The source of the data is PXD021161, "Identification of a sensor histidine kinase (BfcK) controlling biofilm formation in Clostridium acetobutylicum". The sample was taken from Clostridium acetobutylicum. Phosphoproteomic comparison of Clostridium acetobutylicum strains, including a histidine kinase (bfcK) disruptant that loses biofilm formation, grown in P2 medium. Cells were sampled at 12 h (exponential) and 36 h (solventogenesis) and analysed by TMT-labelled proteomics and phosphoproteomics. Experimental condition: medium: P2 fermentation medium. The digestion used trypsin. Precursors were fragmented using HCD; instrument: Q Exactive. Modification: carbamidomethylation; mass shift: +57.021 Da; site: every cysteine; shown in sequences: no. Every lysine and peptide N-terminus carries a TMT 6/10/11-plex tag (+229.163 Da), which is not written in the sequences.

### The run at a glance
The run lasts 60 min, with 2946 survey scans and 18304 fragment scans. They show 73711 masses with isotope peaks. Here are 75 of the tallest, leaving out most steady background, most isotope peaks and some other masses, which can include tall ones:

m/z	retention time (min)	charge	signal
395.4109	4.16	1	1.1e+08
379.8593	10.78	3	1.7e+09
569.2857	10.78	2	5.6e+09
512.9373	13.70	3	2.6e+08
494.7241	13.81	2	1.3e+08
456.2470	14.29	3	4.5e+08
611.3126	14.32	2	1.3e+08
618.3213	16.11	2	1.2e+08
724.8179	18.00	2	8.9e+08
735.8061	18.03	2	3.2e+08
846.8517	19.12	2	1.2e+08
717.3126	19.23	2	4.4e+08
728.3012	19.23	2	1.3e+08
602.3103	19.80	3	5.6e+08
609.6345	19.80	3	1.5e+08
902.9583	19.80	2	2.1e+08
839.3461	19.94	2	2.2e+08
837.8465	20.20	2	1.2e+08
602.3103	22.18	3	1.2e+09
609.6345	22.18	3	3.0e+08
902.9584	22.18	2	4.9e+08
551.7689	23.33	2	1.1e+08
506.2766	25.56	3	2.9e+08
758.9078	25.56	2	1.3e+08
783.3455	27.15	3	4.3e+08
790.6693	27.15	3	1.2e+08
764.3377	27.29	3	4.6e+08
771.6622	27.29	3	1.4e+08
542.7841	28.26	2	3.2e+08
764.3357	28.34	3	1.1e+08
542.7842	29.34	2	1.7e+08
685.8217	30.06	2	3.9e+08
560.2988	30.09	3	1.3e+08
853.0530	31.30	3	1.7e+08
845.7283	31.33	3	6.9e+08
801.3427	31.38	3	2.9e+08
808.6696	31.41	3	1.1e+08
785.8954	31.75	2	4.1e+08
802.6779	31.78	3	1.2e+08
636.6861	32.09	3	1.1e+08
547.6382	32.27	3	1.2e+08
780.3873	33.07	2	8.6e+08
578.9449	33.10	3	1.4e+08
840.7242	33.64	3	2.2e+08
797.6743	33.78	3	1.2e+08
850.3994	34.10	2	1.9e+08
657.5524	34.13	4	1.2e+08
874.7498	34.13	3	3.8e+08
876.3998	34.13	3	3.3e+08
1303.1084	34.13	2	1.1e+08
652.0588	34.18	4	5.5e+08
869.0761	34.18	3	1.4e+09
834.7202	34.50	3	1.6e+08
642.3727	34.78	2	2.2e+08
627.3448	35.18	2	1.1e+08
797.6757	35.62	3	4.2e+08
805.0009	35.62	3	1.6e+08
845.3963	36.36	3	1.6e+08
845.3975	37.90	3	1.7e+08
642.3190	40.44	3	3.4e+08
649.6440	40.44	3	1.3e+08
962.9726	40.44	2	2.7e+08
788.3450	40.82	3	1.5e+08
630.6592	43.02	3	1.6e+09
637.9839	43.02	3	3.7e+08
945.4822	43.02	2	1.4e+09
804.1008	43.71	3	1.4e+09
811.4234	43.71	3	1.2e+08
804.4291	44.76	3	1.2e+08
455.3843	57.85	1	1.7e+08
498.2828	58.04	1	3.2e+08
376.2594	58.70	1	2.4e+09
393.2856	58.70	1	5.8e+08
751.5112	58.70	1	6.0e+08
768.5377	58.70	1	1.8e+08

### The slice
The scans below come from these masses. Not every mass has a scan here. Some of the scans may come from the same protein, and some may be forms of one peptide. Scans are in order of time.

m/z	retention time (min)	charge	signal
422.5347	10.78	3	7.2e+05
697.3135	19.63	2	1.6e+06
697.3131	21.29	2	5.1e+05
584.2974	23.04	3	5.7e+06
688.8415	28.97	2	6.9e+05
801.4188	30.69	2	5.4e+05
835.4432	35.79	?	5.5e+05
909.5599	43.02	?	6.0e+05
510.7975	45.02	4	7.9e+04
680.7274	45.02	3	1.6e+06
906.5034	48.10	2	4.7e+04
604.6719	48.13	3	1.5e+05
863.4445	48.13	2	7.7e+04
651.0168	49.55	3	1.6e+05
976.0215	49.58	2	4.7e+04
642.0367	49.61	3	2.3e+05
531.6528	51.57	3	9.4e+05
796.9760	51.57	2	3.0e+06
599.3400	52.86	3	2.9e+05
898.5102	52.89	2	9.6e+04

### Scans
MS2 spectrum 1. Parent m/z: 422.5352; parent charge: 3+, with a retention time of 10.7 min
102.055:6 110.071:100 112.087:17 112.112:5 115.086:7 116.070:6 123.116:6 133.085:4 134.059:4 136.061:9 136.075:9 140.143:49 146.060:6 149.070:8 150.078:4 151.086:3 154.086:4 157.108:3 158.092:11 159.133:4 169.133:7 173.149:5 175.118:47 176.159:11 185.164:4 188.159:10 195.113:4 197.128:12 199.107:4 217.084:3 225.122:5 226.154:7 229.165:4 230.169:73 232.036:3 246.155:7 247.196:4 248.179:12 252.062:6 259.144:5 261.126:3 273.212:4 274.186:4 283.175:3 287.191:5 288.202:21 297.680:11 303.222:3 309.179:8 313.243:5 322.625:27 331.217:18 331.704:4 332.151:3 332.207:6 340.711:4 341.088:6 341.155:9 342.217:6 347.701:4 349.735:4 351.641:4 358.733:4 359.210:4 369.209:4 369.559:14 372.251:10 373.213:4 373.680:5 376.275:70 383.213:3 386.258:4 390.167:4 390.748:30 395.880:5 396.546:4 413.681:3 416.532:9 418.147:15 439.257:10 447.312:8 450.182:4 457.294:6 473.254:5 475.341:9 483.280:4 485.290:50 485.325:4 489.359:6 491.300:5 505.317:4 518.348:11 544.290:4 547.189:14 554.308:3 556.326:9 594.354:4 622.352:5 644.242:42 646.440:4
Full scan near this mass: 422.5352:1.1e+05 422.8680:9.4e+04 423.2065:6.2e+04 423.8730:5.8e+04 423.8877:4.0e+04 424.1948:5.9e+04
First choice: TPGHPEY[+79.9663]R [98%]
Protein: Transketolase (CA_C1348, Q97JD8)
Peak identities: y1+ = 175.118, y2+ = 418.147, y3+ = 547.189, y4+ = 644.242, y4++ = 322.625, b1+ = 331.217, b3+ = 485.290, b4+ = 622.352, y1-H2O+ = 157.108, y1-NH3+ = 158.092, a1+ = 303.222, a3+ = 457.294, a4+ = 594.354, precursor-H2O+++ = 416.532, E immonium = 102.055, H immonium = 110.071, R-NH3 immonium = 112.087, Y immonium = 136.075, tag ion = 230.169

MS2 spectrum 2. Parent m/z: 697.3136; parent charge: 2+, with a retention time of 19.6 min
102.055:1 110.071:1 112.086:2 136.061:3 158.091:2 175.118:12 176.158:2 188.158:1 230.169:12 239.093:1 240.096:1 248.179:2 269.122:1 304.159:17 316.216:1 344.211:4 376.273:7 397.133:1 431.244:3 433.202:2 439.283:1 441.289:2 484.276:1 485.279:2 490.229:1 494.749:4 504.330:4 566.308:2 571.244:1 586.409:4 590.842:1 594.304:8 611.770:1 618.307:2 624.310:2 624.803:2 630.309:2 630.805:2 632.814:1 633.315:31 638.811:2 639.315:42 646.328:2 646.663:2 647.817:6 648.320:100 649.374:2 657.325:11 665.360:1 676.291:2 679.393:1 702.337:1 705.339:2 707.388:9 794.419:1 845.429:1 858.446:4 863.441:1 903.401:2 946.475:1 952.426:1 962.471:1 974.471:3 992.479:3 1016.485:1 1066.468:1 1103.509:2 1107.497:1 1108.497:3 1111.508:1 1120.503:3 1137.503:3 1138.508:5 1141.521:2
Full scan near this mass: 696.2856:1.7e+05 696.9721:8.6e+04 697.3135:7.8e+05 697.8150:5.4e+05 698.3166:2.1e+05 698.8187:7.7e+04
First choice: NSYLSS[+79.9663]EER [95%]
Protein: Pantothenate synthetase (panC, Q97F38)
Peak identities: y1+ = 175.118, y2+ = 304.159, y3+ = 433.202, b1+ = 344.211, b2+ = 431.244, b3+ = 594.304, b4+ = 707.388, b5+ = 794.419, y1-NH3+ = 158.091, y6-H3PO4+ = 702.337, y8-H3PO4+ = 952.426, b6-H3PO4+ = 863.441, b7-H3PO4+ = 992.479, a1+ = 316.216, a3+ = 566.308, a4+ = 679.393, precursor-H3PO4++ = 648.320, E immonium = 102.055, R-NH3 immonium = 112.086, tag ion = 230.169

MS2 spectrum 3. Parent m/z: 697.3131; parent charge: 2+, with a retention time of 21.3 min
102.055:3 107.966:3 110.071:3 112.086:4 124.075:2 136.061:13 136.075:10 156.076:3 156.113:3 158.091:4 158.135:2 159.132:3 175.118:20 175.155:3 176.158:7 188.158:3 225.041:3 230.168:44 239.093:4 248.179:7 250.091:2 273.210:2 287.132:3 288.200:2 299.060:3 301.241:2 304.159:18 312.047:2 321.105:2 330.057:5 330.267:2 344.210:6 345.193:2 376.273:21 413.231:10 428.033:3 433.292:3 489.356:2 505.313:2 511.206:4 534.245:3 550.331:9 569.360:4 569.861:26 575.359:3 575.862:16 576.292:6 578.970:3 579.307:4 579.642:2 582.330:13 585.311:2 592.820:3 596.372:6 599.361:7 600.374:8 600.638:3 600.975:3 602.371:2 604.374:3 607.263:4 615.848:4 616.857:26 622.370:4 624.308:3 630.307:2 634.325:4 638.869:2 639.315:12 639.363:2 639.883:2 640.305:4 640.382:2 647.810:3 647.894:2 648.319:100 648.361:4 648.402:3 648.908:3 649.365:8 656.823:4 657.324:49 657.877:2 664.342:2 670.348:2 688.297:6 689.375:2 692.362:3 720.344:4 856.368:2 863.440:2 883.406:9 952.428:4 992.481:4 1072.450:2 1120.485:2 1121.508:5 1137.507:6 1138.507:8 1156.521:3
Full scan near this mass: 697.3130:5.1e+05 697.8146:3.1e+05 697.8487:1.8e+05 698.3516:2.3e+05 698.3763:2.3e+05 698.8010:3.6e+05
The same precursor as scan 2, but 2 min later. A modification may sit on another residue here, which would move the fragments between the two sites. The peaks in common include scan 2's b1+, y1+ and y2+.
First choice: NS[+79.9663]YLSSEER [99%]
Protein: Pantothenate synthetase (panC, Q97F38)
Peak identities: y1+ = 175.118, y2+ = 304.159, y5+ = 607.263, y6+ = 720.344, y7+ = 883.406, b1+ = 344.210, b2+ = 511.206, y1-NH3+ = 158.091, y2-NH3+ = 287.132, y8-H3PO4+ = 952.428, b2-H3PO4+ = 413.231, b3-H3PO4+ = 576.292, b4-H3PO4+ = 689.375, b5-H2O+ = 856.368, b6-H3PO4+ = 863.440, b7-H3PO4+ = 992.481, b7-H2O+ = 1072.450, precursor-H3PO4++ = 648.319, precursor-H2O++ = 688.297, E immonium = 102.055, R-NH3 immonium = 112.086, Y immonium = 136.075, tag ion = 230.168

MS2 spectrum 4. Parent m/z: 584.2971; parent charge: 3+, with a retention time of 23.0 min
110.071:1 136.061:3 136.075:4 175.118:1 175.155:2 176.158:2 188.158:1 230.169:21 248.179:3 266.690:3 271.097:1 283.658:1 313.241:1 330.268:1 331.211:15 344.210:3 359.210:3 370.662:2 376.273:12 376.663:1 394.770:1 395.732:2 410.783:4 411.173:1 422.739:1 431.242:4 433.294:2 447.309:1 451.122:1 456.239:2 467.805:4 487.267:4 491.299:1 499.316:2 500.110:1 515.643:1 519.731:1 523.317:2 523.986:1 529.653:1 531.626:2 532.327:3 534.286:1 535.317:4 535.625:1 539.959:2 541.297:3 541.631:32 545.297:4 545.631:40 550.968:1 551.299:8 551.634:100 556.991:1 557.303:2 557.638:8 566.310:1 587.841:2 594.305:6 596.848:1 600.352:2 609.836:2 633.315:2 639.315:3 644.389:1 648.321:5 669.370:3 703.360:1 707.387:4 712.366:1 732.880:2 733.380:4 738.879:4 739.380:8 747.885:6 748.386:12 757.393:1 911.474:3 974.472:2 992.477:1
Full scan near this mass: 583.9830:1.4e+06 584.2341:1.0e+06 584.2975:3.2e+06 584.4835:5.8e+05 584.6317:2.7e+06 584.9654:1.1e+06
Compared with scan 2, this peptide measures about 357.26 Da heavier. Recurring here: scan 2's b1+, b2+, b3+ and b4+.
First choice: NSYLS[+79.9663]SEERK [55%]; else NSYLSS[+79.9663]EERK [40%]
Protein: Pantothenate synthetase (panC, Q97F38)
Peak identities for the first candidate: y1+ = 376.273, y2++ = 266.690, y3++ = 331.211, y4++ = 395.732, b1+ = 344.210, b2+ = 431.242, b3+ = 594.305, b4+ = 707.387, y3-NH3+ = 644.389, b7-H3PO4+ = 992.477, b9-H3PO4++ = 639.315, a3+ = 566.310, precursor-H3PO4+++ = 551.634, Y immonium = 136.075, tag ion = 230.169

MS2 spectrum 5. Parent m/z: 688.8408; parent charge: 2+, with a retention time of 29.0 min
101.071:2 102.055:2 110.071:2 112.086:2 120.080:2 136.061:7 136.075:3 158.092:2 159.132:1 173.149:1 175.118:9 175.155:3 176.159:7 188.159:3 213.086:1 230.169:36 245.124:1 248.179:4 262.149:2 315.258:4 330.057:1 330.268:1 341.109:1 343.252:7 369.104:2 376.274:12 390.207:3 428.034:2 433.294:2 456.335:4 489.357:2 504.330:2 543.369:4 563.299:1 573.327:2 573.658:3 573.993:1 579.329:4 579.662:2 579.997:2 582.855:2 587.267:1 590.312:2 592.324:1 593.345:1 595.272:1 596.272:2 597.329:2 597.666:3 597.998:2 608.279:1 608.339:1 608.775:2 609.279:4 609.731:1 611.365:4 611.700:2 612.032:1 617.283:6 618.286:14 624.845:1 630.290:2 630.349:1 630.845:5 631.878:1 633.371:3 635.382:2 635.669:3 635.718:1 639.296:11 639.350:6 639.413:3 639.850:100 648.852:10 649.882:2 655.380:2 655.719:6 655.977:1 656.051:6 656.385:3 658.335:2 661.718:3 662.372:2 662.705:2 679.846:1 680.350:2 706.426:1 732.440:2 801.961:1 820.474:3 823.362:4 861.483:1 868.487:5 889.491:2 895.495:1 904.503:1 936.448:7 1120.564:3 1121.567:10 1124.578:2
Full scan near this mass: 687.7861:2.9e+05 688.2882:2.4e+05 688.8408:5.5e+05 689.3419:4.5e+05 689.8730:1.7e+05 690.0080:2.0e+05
First choice: ILSYNS[+79.9663]QSR [99%]
Protein: Restriction endonuclease type IV Mrr domain-containing protein (CA_C2412, Q97GF5)
Peak identities: y1+ = 175.118, y2+ = 262.149, y3+ = 390.207, b1+ = 343.252, b2+ = 456.335, b3+ = 543.369, b4+ = 706.426, b5+ = 820.474, y1-NH3+ = 158.092, y2-NH3+ = 245.124, y7-H3PO4+ = 823.362, y8-H3PO4+ = 936.448, b6-H3PO4+ = 889.491, a1+ = 315.258, precursor-H3PO4++ = 639.850, Q immonium = 101.071, R-NH3 immonium = 112.086, Y immonium = 136.075, tag ion = 230.169

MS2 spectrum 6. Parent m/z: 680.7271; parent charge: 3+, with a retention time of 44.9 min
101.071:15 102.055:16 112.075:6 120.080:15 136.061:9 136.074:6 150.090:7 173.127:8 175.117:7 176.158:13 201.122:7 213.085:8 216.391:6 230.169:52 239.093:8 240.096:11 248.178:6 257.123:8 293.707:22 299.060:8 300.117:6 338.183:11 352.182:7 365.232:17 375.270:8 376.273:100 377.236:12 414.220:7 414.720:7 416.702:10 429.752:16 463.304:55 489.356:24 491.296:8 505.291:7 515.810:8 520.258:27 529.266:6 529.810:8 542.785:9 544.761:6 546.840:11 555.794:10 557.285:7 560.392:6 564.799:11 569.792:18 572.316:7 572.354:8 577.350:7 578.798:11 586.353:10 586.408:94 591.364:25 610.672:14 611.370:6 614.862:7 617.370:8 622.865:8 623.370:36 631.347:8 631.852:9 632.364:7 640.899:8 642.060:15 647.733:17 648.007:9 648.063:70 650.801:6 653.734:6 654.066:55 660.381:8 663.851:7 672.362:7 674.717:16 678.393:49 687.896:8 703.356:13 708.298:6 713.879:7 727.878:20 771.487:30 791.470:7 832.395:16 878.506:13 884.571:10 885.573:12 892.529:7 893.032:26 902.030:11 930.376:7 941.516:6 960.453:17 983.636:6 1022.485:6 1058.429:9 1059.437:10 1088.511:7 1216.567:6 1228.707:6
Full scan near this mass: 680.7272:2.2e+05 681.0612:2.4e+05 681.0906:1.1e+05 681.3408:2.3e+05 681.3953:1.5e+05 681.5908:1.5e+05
First choice: FLRT[+79.9663]ETVIGQPIK [99%]
Protein: Uncharacterized conserved protein, YTFJ B.subtilis ortholog (CA_C3264, Q97E52)
Peak identities: y1+ = 376.273, y2+ = 489.356, y3+ = 586.408, y3++ = 293.707, y5+ = 771.487, y6+ = 884.571, y7+ = 983.636, b1+ = 377.236, b4++ = 414.220, b6++ = 529.266, b7++ = 578.798, b9++ = 663.851, b10++ = 727.878, b4-H3PO4++ = 365.232, b5-H3PO4++ = 429.752, b6-H2O++ = 520.258, b7-H3PO4++ = 529.810, b7-H2O++ = 569.792, b8-H3PO4++ = 586.353, b9-H3PO4+ = 1228.707, b9-H3PO4++ = 614.862, precursor-H3PO4+++ = 648.063, precursor-H2O+++ = 674.717, Q immonium = 101.071, E immonium = 102.055, F immonium = 120.080, tag ion = 230.169, b4++ isotope = 414.720, y6+ isotope = 885.573

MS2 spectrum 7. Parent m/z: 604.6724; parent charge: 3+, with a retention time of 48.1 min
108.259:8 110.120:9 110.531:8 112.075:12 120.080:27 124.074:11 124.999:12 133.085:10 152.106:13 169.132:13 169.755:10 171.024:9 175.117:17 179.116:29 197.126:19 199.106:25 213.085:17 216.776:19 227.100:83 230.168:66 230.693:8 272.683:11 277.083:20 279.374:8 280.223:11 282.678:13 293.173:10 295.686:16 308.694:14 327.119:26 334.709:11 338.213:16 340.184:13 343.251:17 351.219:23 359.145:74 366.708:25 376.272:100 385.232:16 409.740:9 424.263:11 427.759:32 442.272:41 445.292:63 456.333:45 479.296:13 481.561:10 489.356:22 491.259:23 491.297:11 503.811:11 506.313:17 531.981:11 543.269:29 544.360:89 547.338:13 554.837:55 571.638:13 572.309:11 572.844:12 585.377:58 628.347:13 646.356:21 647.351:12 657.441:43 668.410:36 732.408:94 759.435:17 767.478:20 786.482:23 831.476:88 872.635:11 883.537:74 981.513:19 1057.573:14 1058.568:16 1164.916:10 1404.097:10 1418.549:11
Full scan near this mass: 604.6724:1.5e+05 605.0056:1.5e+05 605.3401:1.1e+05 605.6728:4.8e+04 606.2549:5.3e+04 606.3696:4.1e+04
First choice: LIEM[+15.9949]VPEIVS[+79.9663]K [99%]
Protein: Uncharacterized conserved protein, YTFJ B.subtilis ortholog (CA_C3264, Q97E52)
Peak identities: y1+ = 376.272, y2+ = 543.269, y6+ = 981.513, y6++ = 491.259, b1+ = 343.251, b2+ = 456.333, b3+ = 585.377, b4+ = 732.408, b5+ = 831.476, b7+ = 1057.573, y2-H3PO4+ = 445.292, y3-H3PO4+ = 544.360, y3-H3PO4++ = 272.683, y4-H3PO4+ = 657.441, y5-H3PO4+ = 786.482, y6-H3PO4+ = 883.537, y6-H3PO4++ = 442.272, b4-CH4SO+ = 668.410, b5-CH4SO+ = 767.478, internal VP-CO = 169.132, internal VP = 197.126, internal PE-CO = 199.106, internal PE = 227.100, internal EM[+15.9949] = 277.083, internal PEI = 340.184, tag ion = 230.168, b7+ isotope = 1058.568

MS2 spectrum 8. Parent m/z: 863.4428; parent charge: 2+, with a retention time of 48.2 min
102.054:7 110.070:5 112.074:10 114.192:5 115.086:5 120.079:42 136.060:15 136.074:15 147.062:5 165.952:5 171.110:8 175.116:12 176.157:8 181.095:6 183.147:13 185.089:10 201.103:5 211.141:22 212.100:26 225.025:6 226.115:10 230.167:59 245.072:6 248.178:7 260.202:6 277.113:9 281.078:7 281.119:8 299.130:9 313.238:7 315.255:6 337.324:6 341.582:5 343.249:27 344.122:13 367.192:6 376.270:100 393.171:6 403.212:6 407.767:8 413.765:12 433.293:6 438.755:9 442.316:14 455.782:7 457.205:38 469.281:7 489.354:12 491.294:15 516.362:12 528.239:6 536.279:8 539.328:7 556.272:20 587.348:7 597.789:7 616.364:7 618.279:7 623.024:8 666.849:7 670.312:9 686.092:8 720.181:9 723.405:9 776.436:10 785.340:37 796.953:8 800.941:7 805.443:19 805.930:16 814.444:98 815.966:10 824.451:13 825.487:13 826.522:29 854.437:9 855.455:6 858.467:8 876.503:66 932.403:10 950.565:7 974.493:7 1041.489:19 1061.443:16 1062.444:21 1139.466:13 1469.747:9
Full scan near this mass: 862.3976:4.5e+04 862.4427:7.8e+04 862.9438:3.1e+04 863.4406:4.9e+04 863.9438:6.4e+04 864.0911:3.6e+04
First choice: unidentified

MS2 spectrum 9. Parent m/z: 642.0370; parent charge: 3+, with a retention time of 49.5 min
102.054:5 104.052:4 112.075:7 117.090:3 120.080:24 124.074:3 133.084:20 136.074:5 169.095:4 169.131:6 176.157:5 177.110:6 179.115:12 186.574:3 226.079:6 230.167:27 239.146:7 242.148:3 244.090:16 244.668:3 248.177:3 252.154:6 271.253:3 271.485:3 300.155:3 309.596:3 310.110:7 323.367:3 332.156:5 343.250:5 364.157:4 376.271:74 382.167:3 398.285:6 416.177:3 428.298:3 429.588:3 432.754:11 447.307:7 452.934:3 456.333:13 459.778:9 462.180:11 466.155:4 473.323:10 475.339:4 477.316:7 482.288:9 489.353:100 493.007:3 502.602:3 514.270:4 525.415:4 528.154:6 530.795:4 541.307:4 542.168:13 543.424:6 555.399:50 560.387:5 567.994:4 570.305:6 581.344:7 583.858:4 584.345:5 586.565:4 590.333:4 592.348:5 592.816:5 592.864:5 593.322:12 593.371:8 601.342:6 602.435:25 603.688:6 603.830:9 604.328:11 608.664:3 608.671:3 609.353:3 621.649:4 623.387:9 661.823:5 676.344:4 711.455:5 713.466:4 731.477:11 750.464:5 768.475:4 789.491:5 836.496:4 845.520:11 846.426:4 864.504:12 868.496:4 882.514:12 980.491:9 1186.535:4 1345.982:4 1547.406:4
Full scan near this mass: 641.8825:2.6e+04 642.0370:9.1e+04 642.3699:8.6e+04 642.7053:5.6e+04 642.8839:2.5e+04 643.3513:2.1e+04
First choice: LLVSS[+79.9663]GNVNEIIK [70%]; else LLVS[+79.9663]SGNVNEIIK [25%]
Protein: Restriction endonuclease type IV Mrr domain-containing protein (CA_C2412, Q97GF5)
Peak identities for the first candidate: y1+ = 376.271, y2+ = 489.353, y3+ = 602.435, y4+ = 731.477, y5+ = 845.520, b1+ = 343.250, b2+ = 456.333, b3+ = 555.399, b7+ = 980.491, y4-H2O+ = 713.466, b5-H3PO4+ = 711.455, b6-H3PO4+ = 768.475, b7-H3PO4+ = 882.514, E immonium = 102.054, tag ion = 230.167

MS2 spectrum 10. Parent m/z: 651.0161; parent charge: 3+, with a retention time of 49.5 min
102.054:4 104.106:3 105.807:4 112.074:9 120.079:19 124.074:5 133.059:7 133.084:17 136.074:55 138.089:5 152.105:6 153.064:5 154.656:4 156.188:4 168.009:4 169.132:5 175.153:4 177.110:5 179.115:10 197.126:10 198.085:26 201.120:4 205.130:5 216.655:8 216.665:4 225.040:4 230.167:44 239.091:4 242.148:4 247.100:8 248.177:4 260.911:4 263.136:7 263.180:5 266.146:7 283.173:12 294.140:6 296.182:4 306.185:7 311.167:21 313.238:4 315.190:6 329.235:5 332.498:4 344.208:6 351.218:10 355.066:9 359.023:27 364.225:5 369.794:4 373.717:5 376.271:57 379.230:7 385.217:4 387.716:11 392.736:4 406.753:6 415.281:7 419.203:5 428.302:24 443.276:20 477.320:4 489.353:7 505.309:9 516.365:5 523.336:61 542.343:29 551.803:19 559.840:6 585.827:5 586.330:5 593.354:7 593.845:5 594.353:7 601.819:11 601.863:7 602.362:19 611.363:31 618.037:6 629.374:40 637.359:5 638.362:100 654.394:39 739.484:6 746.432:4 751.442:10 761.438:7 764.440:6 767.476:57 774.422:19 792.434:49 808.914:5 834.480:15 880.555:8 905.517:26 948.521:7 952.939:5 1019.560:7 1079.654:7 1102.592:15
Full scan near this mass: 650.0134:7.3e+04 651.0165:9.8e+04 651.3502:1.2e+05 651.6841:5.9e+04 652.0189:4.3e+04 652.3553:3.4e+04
First choice: GGVVSYLNT[+79.9663]IDFK [99%]
Protein: Butyrate kinase 1 (buk1, Q45829)
Peak identities: y1+ = 376.271, y2+ = 523.336, y3+ = 638.362, y4+ = 751.442, b2+ = 344.208, b3+ = 443.276, b4+ = 542.343, b5+ = 629.374, b6+ = 792.434, b7+ = 905.517, b8+ = 1019.560, y5-H3PO4+ = 834.480, y6-H3PO4+ = 948.521, b5-H2O+ = 611.363, b6-H2O+ = 774.422, b9-H3PO4+ = 1102.592, a3+ = 415.281, a6+ = 764.440, F immonium = 120.079, Y immonium = 136.074, tag ion = 230.167

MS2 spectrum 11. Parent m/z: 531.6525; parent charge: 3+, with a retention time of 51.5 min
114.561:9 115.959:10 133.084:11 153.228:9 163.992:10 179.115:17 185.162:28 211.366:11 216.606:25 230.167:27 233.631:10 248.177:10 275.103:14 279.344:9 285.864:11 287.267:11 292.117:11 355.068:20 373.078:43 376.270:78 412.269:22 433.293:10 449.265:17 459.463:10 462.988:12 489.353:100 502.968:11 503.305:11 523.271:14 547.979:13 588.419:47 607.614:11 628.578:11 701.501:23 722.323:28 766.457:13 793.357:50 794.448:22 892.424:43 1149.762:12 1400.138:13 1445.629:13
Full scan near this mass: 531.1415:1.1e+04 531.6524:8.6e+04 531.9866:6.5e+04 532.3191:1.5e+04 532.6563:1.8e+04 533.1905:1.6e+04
First choice: IS[+79.9663]PDAVLVIK [99%]
Protein: Uncharacterized conserved protein, YTFJ B.subtilis ortholog (CA_C3264, Q97E52)
Peak identities: y1+ = 376.270, y2+ = 489.353, y3+ = 588.419, y4+ = 701.501, b4+ = 722.323, b5+ = 793.357, b6+ = 892.424, b2-H3PO4+ = 412.269, b6-H3PO4+ = 794.448, tag ion = 230.167

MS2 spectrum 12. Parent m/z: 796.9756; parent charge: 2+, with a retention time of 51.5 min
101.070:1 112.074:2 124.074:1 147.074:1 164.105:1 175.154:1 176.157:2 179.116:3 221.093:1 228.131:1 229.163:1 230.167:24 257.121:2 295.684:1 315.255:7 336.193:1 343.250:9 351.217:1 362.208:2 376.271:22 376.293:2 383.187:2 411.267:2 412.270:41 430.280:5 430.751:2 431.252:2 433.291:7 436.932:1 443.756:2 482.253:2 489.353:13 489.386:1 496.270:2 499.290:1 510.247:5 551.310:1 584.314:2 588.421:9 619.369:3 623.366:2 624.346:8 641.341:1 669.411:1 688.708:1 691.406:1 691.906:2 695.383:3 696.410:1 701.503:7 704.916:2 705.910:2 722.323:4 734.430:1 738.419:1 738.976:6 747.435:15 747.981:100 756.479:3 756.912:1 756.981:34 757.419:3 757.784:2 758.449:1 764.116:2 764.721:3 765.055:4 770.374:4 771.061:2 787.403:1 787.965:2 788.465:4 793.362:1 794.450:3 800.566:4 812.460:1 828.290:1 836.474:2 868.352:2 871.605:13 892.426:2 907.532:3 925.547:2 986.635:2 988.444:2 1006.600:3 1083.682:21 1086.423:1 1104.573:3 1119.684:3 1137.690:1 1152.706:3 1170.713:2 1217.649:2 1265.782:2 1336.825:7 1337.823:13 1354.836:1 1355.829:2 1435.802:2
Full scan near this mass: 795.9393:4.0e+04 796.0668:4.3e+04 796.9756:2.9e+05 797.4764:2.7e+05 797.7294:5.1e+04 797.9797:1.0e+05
The same neutral mass as scan 11, in a different charge state and at about the same time. The peaks in common include scan 11's b4+, b5+, b6+, y1+, y2+, y3+ and y4+.
First choice: IS[+79.9663]PDAVLVIK [99%]
Protein: Uncharacterized conserved protein, YTFJ B.subtilis ortholog (CA_C3264, Q97E52)
Peak identities: y1+ = 376.271, y2+ = 489.353, y3+ = 588.421, y4+ = 701.503, y5+ = 800.566, y6+ = 871.605, y7+ = 986.635, y8+ = 1083.682, b1+ = 343.250, b2+ = 510.247, b4+ = 722.323, b5+ = 793.362, b6+ = 892.426, b8+ = 1104.573, b9+ = 1217.649, y9-H3PO4+ = 1152.706, b2-H3PO4+ = 412.270, b4-H3PO4+ = 624.346, b5-H3PO4+ = 695.383, b6-H3PO4+ = 794.450, b7-H3PO4+ = 907.532, b8-H3PO4+ = 1006.600, b9-H3PO4+ = 1119.684, a1+ = 315.255, a2+ = 482.253, precursor-H3PO4++ = 747.981, precursor-H2O++ = 787.965, internal PDAV = 383.187, internal PDAVL = 496.270, tag ion = 230.167

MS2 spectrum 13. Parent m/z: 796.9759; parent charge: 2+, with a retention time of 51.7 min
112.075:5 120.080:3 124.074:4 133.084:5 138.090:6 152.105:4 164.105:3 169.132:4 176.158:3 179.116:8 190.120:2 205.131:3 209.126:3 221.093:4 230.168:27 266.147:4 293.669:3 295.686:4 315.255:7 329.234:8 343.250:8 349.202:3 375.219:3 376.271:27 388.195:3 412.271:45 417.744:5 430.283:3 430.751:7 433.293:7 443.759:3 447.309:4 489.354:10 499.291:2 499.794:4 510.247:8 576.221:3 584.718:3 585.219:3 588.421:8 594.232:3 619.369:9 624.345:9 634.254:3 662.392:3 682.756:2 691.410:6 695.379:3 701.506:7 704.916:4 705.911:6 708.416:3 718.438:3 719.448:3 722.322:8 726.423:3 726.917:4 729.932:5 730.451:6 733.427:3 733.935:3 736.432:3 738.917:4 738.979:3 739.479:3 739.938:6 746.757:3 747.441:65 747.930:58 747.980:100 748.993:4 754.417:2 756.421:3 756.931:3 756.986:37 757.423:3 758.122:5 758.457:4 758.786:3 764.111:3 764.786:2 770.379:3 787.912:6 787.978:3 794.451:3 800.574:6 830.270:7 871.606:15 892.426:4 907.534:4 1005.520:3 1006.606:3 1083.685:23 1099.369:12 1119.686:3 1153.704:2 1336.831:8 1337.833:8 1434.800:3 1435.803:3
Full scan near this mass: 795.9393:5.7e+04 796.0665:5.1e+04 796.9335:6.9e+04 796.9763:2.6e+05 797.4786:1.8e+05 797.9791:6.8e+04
The same precursor as scan 12 and at about the same time. The peaks in common include scan 12's b6+, y1+, y2+, y3+, y4+, y5+, y6+ and y8+.
First choice: IS[+79.9663]PDAVLVIK [99%]
Protein: Uncharacterized conserved protein, YTFJ B.subtilis ortholog (CA_C3264, Q97E52)
Peak identities: y1+ = 376.271, y2+ = 489.354, y3+ = 588.421, y4+ = 701.506, y5+ = 800.574, y6+ = 871.606, y8+ = 1083.685, b1+ = 343.250, b2+ = 510.247, b4+ = 722.322, b6+ = 892.426, b2-H3PO4+ = 412.271, b4-H3PO4+ = 624.345, b5-H3PO4+ = 695.379, b6-H3PO4+ = 794.451, b7-H3PO4+ = 907.534, b8-H3PO4+ = 1006.606, b9-H3PO4+ = 1119.686, a1+ = 315.255, precursor-H3PO4++ = 747.980, tag ion = 230.168

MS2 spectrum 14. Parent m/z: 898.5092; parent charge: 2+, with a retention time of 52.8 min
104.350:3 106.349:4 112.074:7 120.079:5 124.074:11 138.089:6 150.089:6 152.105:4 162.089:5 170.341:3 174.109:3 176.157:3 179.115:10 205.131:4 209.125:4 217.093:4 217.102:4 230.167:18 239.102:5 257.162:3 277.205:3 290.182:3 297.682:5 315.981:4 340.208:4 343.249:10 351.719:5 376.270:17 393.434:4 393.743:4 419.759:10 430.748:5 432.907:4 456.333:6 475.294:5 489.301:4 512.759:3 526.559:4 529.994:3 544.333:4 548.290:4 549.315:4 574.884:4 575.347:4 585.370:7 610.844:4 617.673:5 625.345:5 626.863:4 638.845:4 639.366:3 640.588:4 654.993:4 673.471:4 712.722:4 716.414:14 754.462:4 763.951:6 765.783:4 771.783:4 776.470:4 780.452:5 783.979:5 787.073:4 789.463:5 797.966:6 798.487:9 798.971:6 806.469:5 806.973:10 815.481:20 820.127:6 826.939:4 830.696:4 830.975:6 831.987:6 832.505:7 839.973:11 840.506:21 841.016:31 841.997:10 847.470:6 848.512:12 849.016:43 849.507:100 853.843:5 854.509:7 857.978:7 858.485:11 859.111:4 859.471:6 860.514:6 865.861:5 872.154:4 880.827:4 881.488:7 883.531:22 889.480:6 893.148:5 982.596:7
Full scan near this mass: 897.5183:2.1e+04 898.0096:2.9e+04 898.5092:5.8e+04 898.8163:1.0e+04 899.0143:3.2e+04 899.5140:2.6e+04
Against scan 7, this peptide measures about 15.99 Da lighter. The peaks in common include scan 7's b1+, b2+, b3+ and y1+. Moved by the same mass: scan 7's b4+ to 716.414, b5+ to 815.481.
First choice: LIEMVPEIVS[+79.9663]K [95%]
Protein: Uncharacterized conserved protein, YTFJ B.subtilis ortholog (CA_C3264, Q97E52)
Peak identities: y1+ = 376.270, b1+ = 343.249, b2+ = 456.333, b3+ = 585.370, b4+ = 716.414, b5+ = 815.481, y5-H3PO4++ = 393.743, y6-H3PO4+ = 883.531, y7-H3PO4+ = 982.596, precursor-H3PO4++ = 849.507, precursor-H2O++ = 889.480, tag ion = 230.167

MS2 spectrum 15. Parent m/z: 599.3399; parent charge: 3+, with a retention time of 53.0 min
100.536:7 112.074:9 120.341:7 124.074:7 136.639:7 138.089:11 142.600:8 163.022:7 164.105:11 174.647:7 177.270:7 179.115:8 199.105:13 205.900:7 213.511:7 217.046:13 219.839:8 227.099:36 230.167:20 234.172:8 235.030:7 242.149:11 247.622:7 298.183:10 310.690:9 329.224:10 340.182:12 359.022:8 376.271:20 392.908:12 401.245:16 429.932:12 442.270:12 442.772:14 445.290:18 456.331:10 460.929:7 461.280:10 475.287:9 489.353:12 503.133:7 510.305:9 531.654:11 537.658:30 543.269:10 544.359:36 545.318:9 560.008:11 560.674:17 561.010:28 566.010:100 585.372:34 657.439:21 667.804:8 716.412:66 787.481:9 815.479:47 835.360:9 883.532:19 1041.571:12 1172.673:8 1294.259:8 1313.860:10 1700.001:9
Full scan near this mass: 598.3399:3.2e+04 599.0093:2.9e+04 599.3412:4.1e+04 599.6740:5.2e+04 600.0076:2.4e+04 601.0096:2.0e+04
Same neutral mass as scan 14, in a different charge state and at about the same time. The peaks in common include scan 14's b2+, b3+, b4+, b5+ and y1+.
First choice: LIEMVPEIVS[+79.9663]K [99%]
Protein: Uncharacterized conserved protein, YTFJ B.subtilis ortholog (CA_C3264, Q97E52)
Peak identities: y1+ = 376.271, y2+ = 543.269, b2+ = 456.331, b3+ = 585.372, b4+ = 716.412, b5+ = 815.479, b7+ = 1041.571, y2-H3PO4+ = 445.290, y3-H3PO4+ = 544.359, y4-H3PO4+ = 657.439, y4-H3PO4++ = 329.224, y6-H3PO4+ = 883.532, y6-H3PO4++ = 442.270, a5+ = 787.481, internal PEI = 340.182, tag ion = 230.167

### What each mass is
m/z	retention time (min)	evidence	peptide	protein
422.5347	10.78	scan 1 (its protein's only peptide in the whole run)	TPGHPEY[+79.9663]R	Transketolase (Q97JD8) (rests on one peptide)
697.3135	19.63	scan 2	NSYLSS[+79.9663]EER	panC
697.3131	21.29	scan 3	NS[+79.9663]YLSSEER	panC
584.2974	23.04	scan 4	NSYLS[+79.9663]SEERK (site uncertain)	panC
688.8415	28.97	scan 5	ILSYNS[+79.9663]QSR	Restriction endonuclease type IV Mrr domain-containing protein (Q97GF5)
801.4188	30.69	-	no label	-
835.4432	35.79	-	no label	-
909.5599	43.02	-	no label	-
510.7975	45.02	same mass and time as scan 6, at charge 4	FLRT[+79.9663]ETVIGQPIK	Uncharacterized conserved protein, YTFJ B.subtilis ortholog (Q97E52)
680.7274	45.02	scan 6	FLRT[+79.9663]ETVIGQPIK	Uncharacterized conserved protein, YTFJ B.subtilis ortholog (Q97E52)
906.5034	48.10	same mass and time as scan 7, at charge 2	LIEM[+15.9949]VPEIVS[+79.9663]K	Uncharacterized conserved protein, YTFJ B.subtilis ortholog (Q97E52)
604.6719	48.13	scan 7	LIEM[+15.9949]VPEIVS[+79.9663]K	Uncharacterized conserved protein, YTFJ B.subtilis ortholog (Q97E52)
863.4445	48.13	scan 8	no label	-
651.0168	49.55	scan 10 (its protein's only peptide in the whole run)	GGVVSYLNT[+79.9663]IDFK	buk1 (rests on one peptide)
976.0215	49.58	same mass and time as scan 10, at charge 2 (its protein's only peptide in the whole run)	GGVVSYLNT[+79.9663]IDFK	buk1 (rests on one peptide)
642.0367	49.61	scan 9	LLVSS[+79.9663]GNVNEIIK (site uncertain)	Restriction endonuclease type IV Mrr domain-containing protein (Q97GF5)
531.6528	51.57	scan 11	IS[+79.9663]PDAVLVIK	Uncharacterized conserved protein, YTFJ B.subtilis ortholog (Q97E52)
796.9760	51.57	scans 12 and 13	IS[+79.9663]PDAVLVIK	Uncharacterized conserved protein, YTFJ B.subtilis ortholog (Q97E52)
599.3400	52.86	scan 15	LIEMVPEIVS[+79.9663]K	Uncharacterized conserved protein, YTFJ B.subtilis ortholog (Q97E52)
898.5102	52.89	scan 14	LIEMVPEIVS[+79.9663]K	Uncharacterized conserved protein, YTFJ B.subtilis ortholog (Q97E52)

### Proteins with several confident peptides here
- Scans 2, 3 and 4: 2 peptides of Pantothenate synthetase (panC, Q97F38). These scans cover residues 188-197 of its 281 residues.
- Scans 5 and 9: 2 peptides of Restriction endonuclease type IV Mrr domain-containing protein (CA_C2412, Q97GF5). These scans cover residues 81-89 and 155-167 of its 320 residues.
- Scans 6, 7, 11, 12, 13, 14 and 15: 3 peptides of Uncharacterized conserved protein, YTFJ B.subtilis ortholog (CA_C3264, Q97E52). These scans cover residues 25-37, 78-87 and 105-115 of its 133 residues.